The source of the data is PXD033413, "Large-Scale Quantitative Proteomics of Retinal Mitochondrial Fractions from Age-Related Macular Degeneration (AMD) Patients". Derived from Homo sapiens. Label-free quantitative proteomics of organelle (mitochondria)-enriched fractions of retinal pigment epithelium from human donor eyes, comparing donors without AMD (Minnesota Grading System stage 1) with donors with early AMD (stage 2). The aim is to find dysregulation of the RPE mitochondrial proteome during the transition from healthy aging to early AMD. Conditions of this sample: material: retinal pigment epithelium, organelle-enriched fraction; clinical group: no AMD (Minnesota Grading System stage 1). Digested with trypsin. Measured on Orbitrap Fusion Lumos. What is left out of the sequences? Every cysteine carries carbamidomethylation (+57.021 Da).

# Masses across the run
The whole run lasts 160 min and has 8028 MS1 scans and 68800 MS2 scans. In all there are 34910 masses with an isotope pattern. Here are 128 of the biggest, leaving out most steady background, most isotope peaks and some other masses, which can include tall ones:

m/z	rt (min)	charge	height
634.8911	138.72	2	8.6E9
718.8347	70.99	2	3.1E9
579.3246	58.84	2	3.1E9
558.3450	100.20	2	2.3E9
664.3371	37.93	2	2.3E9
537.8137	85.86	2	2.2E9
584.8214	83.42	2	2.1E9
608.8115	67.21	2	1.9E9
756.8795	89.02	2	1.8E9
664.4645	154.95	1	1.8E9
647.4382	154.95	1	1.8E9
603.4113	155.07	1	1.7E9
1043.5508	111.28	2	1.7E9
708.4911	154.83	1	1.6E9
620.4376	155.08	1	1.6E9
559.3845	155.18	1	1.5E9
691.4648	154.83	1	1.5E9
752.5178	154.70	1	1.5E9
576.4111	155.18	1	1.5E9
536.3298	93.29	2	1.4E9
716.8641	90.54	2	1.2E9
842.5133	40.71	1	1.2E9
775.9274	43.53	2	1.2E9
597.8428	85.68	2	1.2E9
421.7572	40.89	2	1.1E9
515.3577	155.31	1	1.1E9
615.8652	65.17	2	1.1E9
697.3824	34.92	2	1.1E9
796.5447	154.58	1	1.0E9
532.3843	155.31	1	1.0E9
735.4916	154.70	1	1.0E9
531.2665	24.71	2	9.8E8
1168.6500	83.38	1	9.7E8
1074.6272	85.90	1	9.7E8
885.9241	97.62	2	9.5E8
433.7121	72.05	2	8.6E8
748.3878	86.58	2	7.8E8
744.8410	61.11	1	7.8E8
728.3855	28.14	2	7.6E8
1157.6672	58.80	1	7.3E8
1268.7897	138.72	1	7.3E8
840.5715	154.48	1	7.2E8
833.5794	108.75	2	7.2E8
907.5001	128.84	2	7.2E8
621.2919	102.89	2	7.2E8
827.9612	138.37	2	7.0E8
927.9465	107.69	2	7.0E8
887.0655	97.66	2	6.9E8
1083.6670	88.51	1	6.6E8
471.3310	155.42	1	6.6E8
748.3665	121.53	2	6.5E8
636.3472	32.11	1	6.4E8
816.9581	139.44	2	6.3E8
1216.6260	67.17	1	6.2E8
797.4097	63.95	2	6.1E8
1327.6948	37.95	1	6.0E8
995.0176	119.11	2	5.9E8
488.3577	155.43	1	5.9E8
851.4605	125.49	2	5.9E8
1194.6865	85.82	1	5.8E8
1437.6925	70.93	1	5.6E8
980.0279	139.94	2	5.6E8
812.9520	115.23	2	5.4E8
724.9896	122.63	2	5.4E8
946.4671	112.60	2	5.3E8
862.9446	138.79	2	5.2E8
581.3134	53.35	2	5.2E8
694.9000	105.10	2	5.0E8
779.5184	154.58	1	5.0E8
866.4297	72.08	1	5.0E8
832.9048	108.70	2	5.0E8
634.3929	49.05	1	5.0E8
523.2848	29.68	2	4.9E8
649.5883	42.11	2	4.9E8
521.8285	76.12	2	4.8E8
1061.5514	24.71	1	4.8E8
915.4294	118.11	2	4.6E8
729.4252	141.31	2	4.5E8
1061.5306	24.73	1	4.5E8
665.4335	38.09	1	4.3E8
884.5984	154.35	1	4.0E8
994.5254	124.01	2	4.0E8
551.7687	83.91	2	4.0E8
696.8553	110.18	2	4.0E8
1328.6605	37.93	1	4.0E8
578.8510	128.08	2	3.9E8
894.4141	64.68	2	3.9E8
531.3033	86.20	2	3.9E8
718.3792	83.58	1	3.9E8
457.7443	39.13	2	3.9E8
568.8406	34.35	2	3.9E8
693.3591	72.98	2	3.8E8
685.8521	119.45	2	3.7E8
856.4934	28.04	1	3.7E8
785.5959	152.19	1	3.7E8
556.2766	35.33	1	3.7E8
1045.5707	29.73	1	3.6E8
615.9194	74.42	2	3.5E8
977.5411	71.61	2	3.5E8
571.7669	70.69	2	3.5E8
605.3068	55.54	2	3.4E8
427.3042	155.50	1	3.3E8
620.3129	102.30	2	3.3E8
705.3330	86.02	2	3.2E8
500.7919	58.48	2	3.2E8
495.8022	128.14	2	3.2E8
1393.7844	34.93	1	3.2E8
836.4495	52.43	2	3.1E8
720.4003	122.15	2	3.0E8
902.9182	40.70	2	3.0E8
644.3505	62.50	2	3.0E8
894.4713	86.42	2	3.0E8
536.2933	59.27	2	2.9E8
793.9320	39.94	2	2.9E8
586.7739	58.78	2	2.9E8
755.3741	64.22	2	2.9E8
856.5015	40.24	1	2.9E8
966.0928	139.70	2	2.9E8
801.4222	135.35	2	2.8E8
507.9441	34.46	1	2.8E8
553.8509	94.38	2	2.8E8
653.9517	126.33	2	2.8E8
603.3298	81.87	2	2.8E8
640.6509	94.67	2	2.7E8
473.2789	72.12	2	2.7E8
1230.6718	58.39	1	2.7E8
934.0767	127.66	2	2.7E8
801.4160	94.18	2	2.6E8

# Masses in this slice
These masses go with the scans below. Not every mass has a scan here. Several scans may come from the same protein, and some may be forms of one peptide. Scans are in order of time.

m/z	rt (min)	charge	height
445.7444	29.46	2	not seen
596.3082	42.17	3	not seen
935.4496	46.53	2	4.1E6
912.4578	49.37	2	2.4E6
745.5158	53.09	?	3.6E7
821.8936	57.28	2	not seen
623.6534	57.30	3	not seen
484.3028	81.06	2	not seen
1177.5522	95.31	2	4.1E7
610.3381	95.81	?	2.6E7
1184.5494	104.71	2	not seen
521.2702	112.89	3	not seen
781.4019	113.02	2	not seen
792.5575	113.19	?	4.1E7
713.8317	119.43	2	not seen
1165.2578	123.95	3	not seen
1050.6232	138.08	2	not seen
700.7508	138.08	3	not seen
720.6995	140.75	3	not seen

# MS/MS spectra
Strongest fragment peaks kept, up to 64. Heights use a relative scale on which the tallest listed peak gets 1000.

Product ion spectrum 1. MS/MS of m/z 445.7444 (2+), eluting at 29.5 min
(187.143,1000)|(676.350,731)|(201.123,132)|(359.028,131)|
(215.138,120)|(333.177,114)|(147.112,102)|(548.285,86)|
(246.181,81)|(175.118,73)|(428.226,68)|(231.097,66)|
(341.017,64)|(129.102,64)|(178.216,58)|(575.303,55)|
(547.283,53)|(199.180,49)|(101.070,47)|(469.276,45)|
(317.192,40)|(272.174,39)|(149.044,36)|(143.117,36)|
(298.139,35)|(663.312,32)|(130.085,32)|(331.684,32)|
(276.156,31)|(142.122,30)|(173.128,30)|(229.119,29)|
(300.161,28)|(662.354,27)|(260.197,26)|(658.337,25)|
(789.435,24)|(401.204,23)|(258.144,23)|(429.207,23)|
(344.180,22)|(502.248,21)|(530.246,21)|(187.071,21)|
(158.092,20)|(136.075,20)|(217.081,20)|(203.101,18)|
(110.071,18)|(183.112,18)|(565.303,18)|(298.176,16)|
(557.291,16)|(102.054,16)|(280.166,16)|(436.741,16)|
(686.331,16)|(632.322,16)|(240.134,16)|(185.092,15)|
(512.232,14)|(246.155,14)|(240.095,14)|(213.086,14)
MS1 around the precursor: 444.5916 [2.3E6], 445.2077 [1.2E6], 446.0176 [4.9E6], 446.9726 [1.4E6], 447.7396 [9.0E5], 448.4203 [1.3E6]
Marked peaks: 102.054 [imm(E)] | 129.102 [y1-H2O] | 130.085 [y1-NH3] | 147.112 [y1] | 187.071 [int(GE)] | 187.143 [a2] | 203.101 [int(TE-CO)] | 213.086 [int(TE-H2O)] | 215.138 [b2] | 231.097 [int(TE)] | 258.144 [y2-H2O] | 276.156 [y2] | 298.176 [b3-H2O] | 333.177 [y3] | 344.180 [int(ITE)] | 401.204 [int(TELG)] | 436.741 [precursor-H2O 2+] | 557.291 [y5-H2O] | 575.303 [y5] | 658.337 [y6-H2O] | 676.350 [y6] | 789.435 [y7]
Potential peptides:
- TITELGEK (almost certain, 99%)
Protein: Dihydrolipoyllysine-residue succinyltransferase component of 2-oxoglutarate dehydrogenase complex, mitochondrial (DLST, P36957)

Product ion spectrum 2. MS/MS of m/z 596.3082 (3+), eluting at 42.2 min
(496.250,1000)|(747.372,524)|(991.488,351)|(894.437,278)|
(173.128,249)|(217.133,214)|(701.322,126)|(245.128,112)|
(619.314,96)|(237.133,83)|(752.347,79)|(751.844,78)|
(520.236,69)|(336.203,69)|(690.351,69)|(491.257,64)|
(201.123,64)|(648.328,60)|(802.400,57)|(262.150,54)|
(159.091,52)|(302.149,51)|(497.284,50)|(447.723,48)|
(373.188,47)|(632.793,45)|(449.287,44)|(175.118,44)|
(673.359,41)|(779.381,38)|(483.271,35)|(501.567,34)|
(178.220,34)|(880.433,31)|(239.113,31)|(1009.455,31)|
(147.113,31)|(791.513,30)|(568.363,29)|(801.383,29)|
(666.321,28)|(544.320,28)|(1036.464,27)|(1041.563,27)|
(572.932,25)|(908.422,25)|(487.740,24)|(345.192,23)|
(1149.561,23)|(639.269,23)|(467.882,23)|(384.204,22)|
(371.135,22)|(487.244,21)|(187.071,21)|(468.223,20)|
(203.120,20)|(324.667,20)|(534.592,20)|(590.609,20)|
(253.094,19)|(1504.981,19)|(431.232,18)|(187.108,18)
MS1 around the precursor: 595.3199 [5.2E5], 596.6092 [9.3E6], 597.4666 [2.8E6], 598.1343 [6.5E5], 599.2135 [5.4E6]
Marked peaks: none made
Potential peptides: no reliable match

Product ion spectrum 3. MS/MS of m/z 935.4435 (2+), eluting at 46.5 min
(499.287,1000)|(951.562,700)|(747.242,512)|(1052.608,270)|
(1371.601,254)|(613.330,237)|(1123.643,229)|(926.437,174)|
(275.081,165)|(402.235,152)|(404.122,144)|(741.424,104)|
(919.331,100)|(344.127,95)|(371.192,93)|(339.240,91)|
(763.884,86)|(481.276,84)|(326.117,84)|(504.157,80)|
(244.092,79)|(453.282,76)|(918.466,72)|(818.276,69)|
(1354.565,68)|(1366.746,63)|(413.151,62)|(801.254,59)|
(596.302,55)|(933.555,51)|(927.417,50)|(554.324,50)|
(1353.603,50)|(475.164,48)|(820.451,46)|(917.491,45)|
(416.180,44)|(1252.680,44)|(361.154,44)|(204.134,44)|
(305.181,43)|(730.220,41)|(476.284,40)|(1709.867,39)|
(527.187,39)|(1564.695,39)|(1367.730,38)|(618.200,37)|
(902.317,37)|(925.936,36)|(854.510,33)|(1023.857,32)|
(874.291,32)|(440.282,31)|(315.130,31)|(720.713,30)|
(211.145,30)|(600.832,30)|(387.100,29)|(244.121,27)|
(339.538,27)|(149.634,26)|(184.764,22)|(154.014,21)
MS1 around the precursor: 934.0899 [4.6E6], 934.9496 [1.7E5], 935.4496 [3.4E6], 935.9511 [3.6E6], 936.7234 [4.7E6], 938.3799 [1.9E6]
Marked peaks: none made
Potential peptides: unassigned

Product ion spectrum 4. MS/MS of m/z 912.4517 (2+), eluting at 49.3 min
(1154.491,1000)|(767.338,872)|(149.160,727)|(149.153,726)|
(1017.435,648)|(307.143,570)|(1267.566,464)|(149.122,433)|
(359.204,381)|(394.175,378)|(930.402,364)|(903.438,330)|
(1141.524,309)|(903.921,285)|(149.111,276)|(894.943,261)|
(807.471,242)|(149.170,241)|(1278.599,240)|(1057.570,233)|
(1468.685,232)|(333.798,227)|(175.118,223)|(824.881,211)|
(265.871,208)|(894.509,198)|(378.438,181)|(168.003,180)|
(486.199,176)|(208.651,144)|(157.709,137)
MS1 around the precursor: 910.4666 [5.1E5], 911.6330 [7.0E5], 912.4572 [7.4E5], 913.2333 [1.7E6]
Marked peaks: 307.143 [y2] | 394.175 [y3] | 767.338 [y6] | 807.471 [b7] | 894.509 [b8] | 930.402 [y7] | 1017.435 [y8] | 1057.570 [b9] | 1154.491 [y9] | 1267.566 [y10]
Potential peptides:
- KVESIIHSYPEFSCK (almost certain, 99%)
Protein: Peroxisomal acyl-coenzyme A oxidase 2 (ACOX2, Q99424)

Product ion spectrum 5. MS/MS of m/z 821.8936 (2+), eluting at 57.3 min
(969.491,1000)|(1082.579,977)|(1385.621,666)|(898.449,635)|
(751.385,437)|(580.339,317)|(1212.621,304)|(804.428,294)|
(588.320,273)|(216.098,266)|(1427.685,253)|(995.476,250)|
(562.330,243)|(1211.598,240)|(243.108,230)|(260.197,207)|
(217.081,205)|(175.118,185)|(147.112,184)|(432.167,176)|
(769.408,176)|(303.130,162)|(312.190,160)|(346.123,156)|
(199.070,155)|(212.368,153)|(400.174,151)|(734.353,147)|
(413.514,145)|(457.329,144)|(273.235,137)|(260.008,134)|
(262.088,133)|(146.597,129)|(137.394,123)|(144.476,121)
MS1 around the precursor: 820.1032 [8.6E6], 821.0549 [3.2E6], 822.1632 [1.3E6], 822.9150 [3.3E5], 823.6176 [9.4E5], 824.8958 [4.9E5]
Marked peaks: 175.118 [y1] | 199.070 [b2-NH3] | 216.098 [b2] | 217.081 [int(SE)] | 303.130 [b3] | 346.123 [int(SEE)] | 432.167 [b4] | 588.320 [y5] | 734.353 [y6-NH3] | 751.385 [y6] | 898.449 [y7] | 969.491 [y8] | 1082.579 [y9] | 1211.598 [y10] | 1427.685 [y12]
Potential peptides:
- TNSEEIAFYNGNKR (almost certain, 99%)
Protein: ATP-binding cassette sub-family D member 3 (ABCD3, P28288)

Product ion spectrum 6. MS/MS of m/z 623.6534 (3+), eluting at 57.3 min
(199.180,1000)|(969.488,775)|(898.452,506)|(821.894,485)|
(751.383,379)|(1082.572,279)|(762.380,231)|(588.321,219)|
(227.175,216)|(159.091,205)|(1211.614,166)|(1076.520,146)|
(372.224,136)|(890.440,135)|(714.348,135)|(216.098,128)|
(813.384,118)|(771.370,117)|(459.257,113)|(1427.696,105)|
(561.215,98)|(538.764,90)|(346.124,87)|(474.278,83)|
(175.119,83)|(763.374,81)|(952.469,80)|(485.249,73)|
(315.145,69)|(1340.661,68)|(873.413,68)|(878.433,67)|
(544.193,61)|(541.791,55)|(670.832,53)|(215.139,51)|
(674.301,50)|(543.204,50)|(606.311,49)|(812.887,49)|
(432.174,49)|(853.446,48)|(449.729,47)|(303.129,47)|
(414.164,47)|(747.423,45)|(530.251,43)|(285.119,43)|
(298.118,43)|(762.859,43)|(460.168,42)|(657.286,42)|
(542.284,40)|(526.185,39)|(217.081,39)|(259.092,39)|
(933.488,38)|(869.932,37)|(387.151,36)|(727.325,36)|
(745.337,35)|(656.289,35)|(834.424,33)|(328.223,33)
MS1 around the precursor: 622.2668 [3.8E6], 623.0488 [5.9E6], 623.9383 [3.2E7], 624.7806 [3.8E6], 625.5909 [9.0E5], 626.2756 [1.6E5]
Relative to scan 5, the neutral mass is about 226.17 Da heavier. The peaks in common include that scan's y1, y5, y6, y7, y8, y9, y10 and y12.
Marked peaks: 175.119 [y1] | 199.180 [a2] | 215.139 [int(IT)] | 216.098 [int(TN)] | 217.081 [int(SE)] | 227.175 [b2] | 259.092 [int(EE)] | 285.119 [int(TNS-H2O)] | 303.129 [int(TNS)] | 328.223 [b3] | 346.124 [int(SEE)] | 432.174 [int(TNSE)] | 449.729 [y7 2+] | 460.168 [int(NSEE)] | 474.278 [y4] | 485.249 [y8 2+] | 541.791 [y9 2+] | 588.321 [y5] | 606.311 [y10 2+] | 670.832 [y11 2+] | 714.348 [y12 2+] | 751.383 [y6] | 762.859 [y13-NH3 2+] | 771.370 [y13 2+] | 812.887 [y14-H2O 2+] | 813.384 [y14-NH3 2+] | 821.894 [y14 2+] | 878.433 [y15 2+] | 898.452 [y7] | 952.469 [y8-NH3] | 969.488 [y8] | 1082.572 [y9] | 1211.614 [y10] | 1340.661 [y11] | 1427.696 [y12]
Potential peptides:
- LITNSEEIAFYNGNKR (almost certain, 99%)
Protein: ATP-binding cassette sub-family D member 3 (ABCD3, P28288)

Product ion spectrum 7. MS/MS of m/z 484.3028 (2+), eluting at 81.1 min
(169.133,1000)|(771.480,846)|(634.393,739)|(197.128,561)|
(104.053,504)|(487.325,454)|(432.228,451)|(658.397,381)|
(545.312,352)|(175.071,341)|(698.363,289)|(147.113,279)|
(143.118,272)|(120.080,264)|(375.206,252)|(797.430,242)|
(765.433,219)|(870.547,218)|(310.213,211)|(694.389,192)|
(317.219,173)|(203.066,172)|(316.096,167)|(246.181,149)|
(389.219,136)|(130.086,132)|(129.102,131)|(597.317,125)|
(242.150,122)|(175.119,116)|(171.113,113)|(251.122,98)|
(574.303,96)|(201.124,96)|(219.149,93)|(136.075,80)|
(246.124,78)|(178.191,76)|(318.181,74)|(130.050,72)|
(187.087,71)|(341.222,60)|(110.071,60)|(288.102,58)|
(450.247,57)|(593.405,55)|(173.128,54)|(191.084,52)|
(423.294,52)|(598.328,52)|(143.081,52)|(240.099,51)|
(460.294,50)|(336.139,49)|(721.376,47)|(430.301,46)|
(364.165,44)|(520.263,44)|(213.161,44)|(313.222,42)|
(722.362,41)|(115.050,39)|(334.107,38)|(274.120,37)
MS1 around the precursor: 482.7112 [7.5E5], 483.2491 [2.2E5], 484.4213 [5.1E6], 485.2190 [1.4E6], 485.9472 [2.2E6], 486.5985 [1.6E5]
Marked peaks: 104.053 [imm(M)] | 129.102 [y1-H2O] | 130.086 [y1-NH3] | 143.118 [int(LG-CO)] | 147.113 [y1] | 169.133 [a2] | 171.113 [int(LG)] | 197.128 [b2] | 213.161 [int(VI)] | 310.213 [b3] | 375.206 [y3] | 423.294 [b4] | 432.228 [y4] | 545.312 [y5] | 593.405 [b6] | 658.397 [y6] | 771.480 [y7] | 870.547 [y8]
Potential peptides:
- PVIILGPMK (almost certain, 99%)
Protein: Disks large homolog 1 (DLG1, Q12959) (or a close relative)

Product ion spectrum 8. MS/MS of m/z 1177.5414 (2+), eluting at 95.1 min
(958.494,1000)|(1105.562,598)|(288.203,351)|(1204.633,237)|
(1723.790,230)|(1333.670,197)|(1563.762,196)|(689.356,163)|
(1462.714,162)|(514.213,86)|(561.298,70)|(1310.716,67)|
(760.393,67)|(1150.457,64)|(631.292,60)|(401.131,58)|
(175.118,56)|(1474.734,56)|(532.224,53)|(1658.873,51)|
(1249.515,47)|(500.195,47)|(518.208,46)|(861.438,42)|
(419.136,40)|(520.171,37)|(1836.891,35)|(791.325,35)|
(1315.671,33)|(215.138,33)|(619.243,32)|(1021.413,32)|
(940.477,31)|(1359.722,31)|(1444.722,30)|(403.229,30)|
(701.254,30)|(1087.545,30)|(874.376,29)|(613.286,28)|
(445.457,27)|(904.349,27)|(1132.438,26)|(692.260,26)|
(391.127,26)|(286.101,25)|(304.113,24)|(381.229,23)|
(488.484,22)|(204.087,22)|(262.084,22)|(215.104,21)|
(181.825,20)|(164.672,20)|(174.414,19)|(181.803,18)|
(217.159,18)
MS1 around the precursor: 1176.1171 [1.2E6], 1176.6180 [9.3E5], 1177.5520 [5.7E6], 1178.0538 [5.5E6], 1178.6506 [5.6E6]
Marked peaks: 175.118 [y1] | 215.104 [b2] | 215.138 [int(TL)] | 262.084 [int(CT)] | 286.101 [int(SDT-H2O)] | 288.203 [y2] | 304.113 [int(SDT)] | 391.127 [int(CTE)] | 403.229 [y3] | 500.195 [b5-H2O] | 518.208 [b5] | 520.171 [int(CTEE)] | 561.298 [y5] | 613.286 [b6-H2O] | 631.292 [b6] | 689.356 [y7] | 760.393 [y8] | 791.325 [b7] | 861.438 [y9] | 940.477 [y10-H2O] | 958.494 [y10] | 1021.413 [b9] | 1087.545 [y11-H2O] | 1105.562 [y11] | 1132.438 [b10-H2O] | 1150.457 [b10] | 1204.633 [y12] | 1249.515 [b11] | 1315.671 [y13-H2O] | 1333.670 [y13] | 1462.714 [y14] | 1563.762 [y15] | 1723.790 [y16] | 1836.891 [y17]
Potential peptides:
- VDSDTLCTEEVFPTAGAGTDLR (almost certain, 99%)
Protein: NADH-ubiquinone oxidoreductase 75 kDa subunit, mitochondrial (NDUFS1, P28331)

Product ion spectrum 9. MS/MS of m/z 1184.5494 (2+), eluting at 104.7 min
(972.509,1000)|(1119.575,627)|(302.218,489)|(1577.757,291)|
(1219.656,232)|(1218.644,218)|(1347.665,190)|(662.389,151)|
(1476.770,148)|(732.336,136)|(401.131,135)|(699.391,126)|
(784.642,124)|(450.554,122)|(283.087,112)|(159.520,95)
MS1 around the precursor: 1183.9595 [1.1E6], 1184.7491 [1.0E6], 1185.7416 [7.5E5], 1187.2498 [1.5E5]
Marked peaks: 302.218 [y2] | 972.509 [y10] | 1119.575 [y11] | 1218.644 [y12] | 1219.656 [y12 13C]
Potential peptides:
- VDSDTLCTEEVFPTAGAGTDLR(+14.02) (about even, 40%)
Protein: NADH-ubiquinone oxidoreductase 75 kDa subunit, mitochondrial (NDUFS1, P28331), if the peptide is right

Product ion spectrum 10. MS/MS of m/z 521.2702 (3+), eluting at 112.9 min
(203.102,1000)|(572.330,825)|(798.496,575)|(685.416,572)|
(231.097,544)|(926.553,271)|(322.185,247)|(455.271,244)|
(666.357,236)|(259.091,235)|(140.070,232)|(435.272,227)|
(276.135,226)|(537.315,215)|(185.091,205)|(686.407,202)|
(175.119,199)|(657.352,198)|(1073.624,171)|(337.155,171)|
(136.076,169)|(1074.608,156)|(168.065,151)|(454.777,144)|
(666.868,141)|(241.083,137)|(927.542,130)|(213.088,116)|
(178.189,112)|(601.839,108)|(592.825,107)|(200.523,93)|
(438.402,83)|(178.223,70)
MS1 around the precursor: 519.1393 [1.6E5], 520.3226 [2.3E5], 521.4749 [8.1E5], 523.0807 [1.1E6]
Marked peaks: 175.119 [y1] | 203.102 [a2] | 213.088 [b2-H2O] | 231.097 [b2] | 241.083 [int(EE-H2O)] | 259.091 [int(EE)] | 276.135 [int(FQ)] | 322.185 [y2] | 435.272 [y3] | 455.271 [y7-NH3 2+] | 537.315 [y8 2+] | 572.330 [y4] | 592.825 [y9-H2O 2+] | 601.839 [y9 2+] | 657.352 [y10-H2O 2+] | 666.357 [y10 2+] | 685.416 [y5] | 798.496 [y6] | 926.553 [y7] | 1073.624 [y8]
Potential peptides:
- TEEEFQLLHIFR (almost certain, 99%)
Protein: NLR family member X1 (NLRX1, Q86UT6)

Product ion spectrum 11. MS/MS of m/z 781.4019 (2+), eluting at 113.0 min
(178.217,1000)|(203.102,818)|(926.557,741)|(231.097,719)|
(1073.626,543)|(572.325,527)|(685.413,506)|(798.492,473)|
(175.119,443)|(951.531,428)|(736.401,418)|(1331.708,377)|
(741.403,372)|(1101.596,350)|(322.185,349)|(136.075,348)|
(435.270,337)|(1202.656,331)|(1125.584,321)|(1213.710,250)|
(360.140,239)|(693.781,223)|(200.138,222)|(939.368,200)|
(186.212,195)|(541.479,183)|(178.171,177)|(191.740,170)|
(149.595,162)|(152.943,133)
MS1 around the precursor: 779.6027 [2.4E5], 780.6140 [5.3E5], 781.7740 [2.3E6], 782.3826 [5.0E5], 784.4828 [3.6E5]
Same neutral mass as scan 10, at another charge and at about the same time. Recurring here: that scan's y1, y2, y3, y4, y5, y6, y7 and y8.
Marked peaks: 175.119 [y1] | 203.102 [a2] | 231.097 [b2] | 322.185 [y2] | 360.140 [b3] | 435.270 [y3] | 572.325 [y4] | 685.413 [y5] | 798.492 [y6] | 926.557 [y7] | 1073.626 [y8] | 1202.656 [y9] | 1331.708 [y10]
Potential peptides:
- TEEEFQLLHIFR (almost certain, 99%)
Protein: NLR family member X1 (NLRX1, Q86UT6)

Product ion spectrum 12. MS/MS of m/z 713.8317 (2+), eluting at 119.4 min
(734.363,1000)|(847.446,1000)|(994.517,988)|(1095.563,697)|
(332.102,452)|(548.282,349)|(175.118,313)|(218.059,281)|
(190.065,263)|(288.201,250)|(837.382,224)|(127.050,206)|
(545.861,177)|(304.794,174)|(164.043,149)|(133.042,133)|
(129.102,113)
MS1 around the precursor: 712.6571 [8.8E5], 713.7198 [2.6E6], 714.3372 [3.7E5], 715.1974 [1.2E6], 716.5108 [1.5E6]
Marked peaks: 133.042 [a1] | 175.118 [y1] | 190.065 [a2] | 218.059 [b2] | 288.201 [y2] | 332.102 [b3] | 548.282 [y4] | 734.363 [y5] | 847.446 [y6] | 994.517 [y7] | 1095.563 [y8]
Potential peptides:
- CGNTFLWMELR (almost certain, 99%)
Protein: Type 2 phosphatidylinositol 4,5-bisphosphate 4-phosphatase (PIP4P2, Q8N4L2)

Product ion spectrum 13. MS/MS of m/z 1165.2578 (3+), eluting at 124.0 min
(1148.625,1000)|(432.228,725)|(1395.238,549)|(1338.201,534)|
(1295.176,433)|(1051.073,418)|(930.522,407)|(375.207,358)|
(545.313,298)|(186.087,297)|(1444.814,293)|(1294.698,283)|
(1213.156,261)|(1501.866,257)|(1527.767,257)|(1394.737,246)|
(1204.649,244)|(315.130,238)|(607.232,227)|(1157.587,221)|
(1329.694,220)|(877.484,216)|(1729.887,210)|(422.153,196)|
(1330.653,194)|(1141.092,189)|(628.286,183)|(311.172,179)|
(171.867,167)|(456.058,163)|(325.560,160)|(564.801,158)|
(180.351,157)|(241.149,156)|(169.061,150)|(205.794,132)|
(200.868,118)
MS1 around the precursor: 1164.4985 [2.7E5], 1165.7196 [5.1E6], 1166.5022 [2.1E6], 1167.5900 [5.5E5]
Compared with scan 7, this peptide measures about 2526.16 Da heavier. The peaks in common include scan 7's y3, y4 and y5.
Marked peaks: 169.061 [b2-NH3] | 186.087 [b2] | 311.172 [int(PVN)] | 315.130 [b3] | 375.207 [y3] | 422.153 [int(EEY)] | 432.228 [y4] | 545.313 [y5] | 607.232 [b5] | 1148.625 [y20 2+] | 1204.649 [y21-NH3 2+] | 1213.156 [y21 2+] | 1294.698 [y22 2+] | 1329.694 [y23-NH3 2+] | 1338.201 [y23 2+] | 1394.737 [y24 2+] | 1395.238 [y24 2+ 13C] | 1501.866 [y13]
Potential peptides:
- GQEEYVLSYEPVNQQEVNYTRPVIILGPMK (highly likely, 90%)
Protein: Disks large homolog 1 (DLG1, Q12959)

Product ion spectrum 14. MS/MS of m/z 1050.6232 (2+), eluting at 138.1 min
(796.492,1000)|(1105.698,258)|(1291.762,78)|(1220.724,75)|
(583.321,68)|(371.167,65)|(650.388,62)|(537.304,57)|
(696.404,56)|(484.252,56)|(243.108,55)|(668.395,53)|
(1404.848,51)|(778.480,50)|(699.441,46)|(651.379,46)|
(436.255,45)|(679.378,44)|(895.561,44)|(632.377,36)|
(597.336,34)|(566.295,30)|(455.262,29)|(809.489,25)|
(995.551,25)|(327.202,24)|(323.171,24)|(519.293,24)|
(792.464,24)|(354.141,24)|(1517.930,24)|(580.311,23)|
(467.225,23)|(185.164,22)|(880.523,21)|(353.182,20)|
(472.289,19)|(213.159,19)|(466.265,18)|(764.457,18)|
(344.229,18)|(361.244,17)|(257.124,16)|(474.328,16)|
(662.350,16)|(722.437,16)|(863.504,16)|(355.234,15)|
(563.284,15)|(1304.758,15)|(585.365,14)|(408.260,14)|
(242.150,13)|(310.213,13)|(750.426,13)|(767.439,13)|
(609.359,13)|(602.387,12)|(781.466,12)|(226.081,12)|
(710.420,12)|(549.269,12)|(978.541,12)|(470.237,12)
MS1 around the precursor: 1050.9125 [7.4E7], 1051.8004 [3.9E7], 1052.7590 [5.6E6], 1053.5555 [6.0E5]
Marked peaks: 185.164 [a2] | 213.159 [b2] | 242.150 [int(QL)] | 243.108 [int(NQ)] | 257.124 [int(QQ)] | 310.213 [int(PLV)] | 323.171 [int(PPQ)] | 327.202 [b3] | 355.234 [int(QLL)] | 361.244 [y3] | 371.167 [int(NQQ)] | 436.255 [int(PPQL)] | 455.262 [b4] | 470.237 [int(VNQQ)] | 474.328 [y4] | 484.252 [int(NQQL)] | 537.304 [int(PPQLT)] | 566.295 [b5-NH3] | 583.321 [b5] | 585.365 [y5-NH3] | 602.387 [y5] | 632.377 [int(PLVPPQ)] | 650.388 [int(PPQLTI)] | 679.378 [b6-NH3] | 696.404 [b6] | 699.441 [y6] | 778.480 [y7-H2O] | 792.464 [b7-NH3] | 796.492 [y7] | 809.489 [b7] | 863.504 [b8-NH3] | 880.523 [b8] | 895.561 [y8] | 995.551 [b9] | 1105.698 [y10] | 1220.724 [y11] | 1291.762 [y12] | 1304.758 [b12] | 1404.848 [y13] | 1517.930 [y14]
Potential peptides:
- LVNQQLLADPLVPPQLTIK (almost certain, 99%)
Protein: NADH-ubiquinone oxidoreductase 75 kDa subunit, mitochondrial (NDUFS1, P28331)

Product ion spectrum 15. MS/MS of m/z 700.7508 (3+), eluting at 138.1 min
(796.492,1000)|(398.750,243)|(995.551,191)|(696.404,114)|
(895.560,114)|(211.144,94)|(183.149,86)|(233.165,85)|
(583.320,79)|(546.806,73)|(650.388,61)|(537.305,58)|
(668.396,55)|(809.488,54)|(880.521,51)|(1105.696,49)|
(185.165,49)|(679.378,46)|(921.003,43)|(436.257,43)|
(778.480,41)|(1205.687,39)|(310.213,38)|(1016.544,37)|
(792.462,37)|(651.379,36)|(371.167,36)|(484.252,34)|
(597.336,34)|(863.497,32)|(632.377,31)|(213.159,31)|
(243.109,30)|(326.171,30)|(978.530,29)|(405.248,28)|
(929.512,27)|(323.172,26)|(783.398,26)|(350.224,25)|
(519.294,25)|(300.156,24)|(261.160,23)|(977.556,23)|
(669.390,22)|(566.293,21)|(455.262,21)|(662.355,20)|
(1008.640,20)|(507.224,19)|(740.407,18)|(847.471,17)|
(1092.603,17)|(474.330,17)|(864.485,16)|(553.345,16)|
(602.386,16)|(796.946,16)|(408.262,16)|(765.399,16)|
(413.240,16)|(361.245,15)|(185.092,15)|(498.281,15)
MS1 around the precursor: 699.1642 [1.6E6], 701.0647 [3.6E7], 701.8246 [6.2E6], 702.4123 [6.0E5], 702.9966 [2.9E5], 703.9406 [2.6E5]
Same neutral mass as scan 14, in a different charge state and at about the same time. Recurring here: scan 14's b8, b9, y3, y4, y5, y7, y8 and y10.
Marked peaks: 183.149 [int(PL-CO)] | 185.165 [a2] | 211.144 [int(PL)] | 213.159 [b2] | 243.109 [int(NQ)] | 300.156 [int(LAD)] | 310.213 [int(PLV)] | 323.172 [int(PPQ)] | 326.171 [int(DPL)] | 350.224 [y6 2+] | 361.245 [y3] | 371.167 [int(NQQ)] | 398.750 [y7 2+] | 413.240 [int(LLAD)] | 436.257 [int(PPQL)] | 455.262 [b4] | 474.330 [y4] | 484.252 [int(NQQL)] | 537.305 [int(PPQLT)] | 566.293 [b5-NH3] | 583.320 [b5] | 602.386 [y5] | 632.377 [int(PLVPPQ)] | 650.388 [int(PPQLTI)] | 679.378 [b6-NH3] | 696.404 [b6] | 778.480 [y7-H2O] | 792.462 [b7-NH3] | 796.492 [y7] | 809.488 [b7] | 863.497 [b8-NH3] | 880.521 [b8] | 895.560 [y8] | 978.530 [b9-NH3] | 995.551 [b9] | 1008.640 [y9] | 1092.603 [b10] | 1105.696 [y10] | 1205.687 [b11]
Potential peptides:
- LVNQQLLADPLVPPQLTIK (almost certain, 99%)
Protein: NADH-ubiquinone oxidoreductase 75 kDa subunit, mitochondrial (NDUFS1, P28331)

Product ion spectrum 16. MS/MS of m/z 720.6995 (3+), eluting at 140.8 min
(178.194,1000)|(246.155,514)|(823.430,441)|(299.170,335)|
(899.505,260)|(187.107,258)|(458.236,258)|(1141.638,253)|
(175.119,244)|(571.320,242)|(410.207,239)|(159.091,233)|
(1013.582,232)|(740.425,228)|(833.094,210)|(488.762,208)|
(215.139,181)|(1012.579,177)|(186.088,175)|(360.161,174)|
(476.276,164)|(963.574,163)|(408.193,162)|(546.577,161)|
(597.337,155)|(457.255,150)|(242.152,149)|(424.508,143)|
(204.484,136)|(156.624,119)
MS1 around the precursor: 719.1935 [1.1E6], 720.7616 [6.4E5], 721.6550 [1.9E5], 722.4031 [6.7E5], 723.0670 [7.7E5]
Marked peaks: none made
Potential peptides: no confident match

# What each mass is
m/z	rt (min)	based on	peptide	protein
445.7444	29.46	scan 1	TITELGEK	DLST
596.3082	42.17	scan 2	no label	-
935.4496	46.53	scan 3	no label	-
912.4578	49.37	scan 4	KVESIIHSYPEFSCK	ACOX2
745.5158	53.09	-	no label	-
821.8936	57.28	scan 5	TNSEEIAFYNGNKR	ABCD3
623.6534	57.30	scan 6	LITNSEEIAFYNGNKR	ABCD3
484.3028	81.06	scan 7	PVIILGPMK	DLG1 (or a close relative)
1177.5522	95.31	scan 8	VDSDTLCTEEVFPTAGAGTDLR	NDUFS1
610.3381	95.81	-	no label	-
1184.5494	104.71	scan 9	VDSDTLCTEEVFPTAGAGTDLR(+14.02) (only a guess)	NDUFS1, if the peptide is right
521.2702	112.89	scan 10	TEEEFQLLHIFR	NLRX1
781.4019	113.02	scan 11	TEEEFQLLHIFR	NLRX1
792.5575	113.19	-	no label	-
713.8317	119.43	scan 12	CGNTFLWMELR	PIP4P2
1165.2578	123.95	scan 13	GQEEYVLSYEPVNQQEVNYTRPVIILGPMK	DLG1
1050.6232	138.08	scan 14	LVNQQLLADPLVPPQLTIK	NDUFS1
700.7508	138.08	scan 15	LVNQQLLADPLVPPQLTIK	NDUFS1
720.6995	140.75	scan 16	no label	-

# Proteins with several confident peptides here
- Scans 5 and 6: 2 peptides of ATP-binding cassette sub-family D member 3 (ABCD3, P28288). These scans cover residues 272-287 of its 659 residues.
- Scans 7 and 13: 2 peptides of Disks large homolog 1 (DLG1, Q12959). These scans cover residues 695-724 of its 904 residues. 1 of the peptides could also come from a close relative.
- Scans 8, 14 and 15: 2 peptides of NADH-ubiquinone oxidoreductase 75 kDa subunit, mitochondrial (NDUFS1, P28331). These scans cover residues 361-382 and 674-692 of its 727 residues. Scan 9 may belong here too.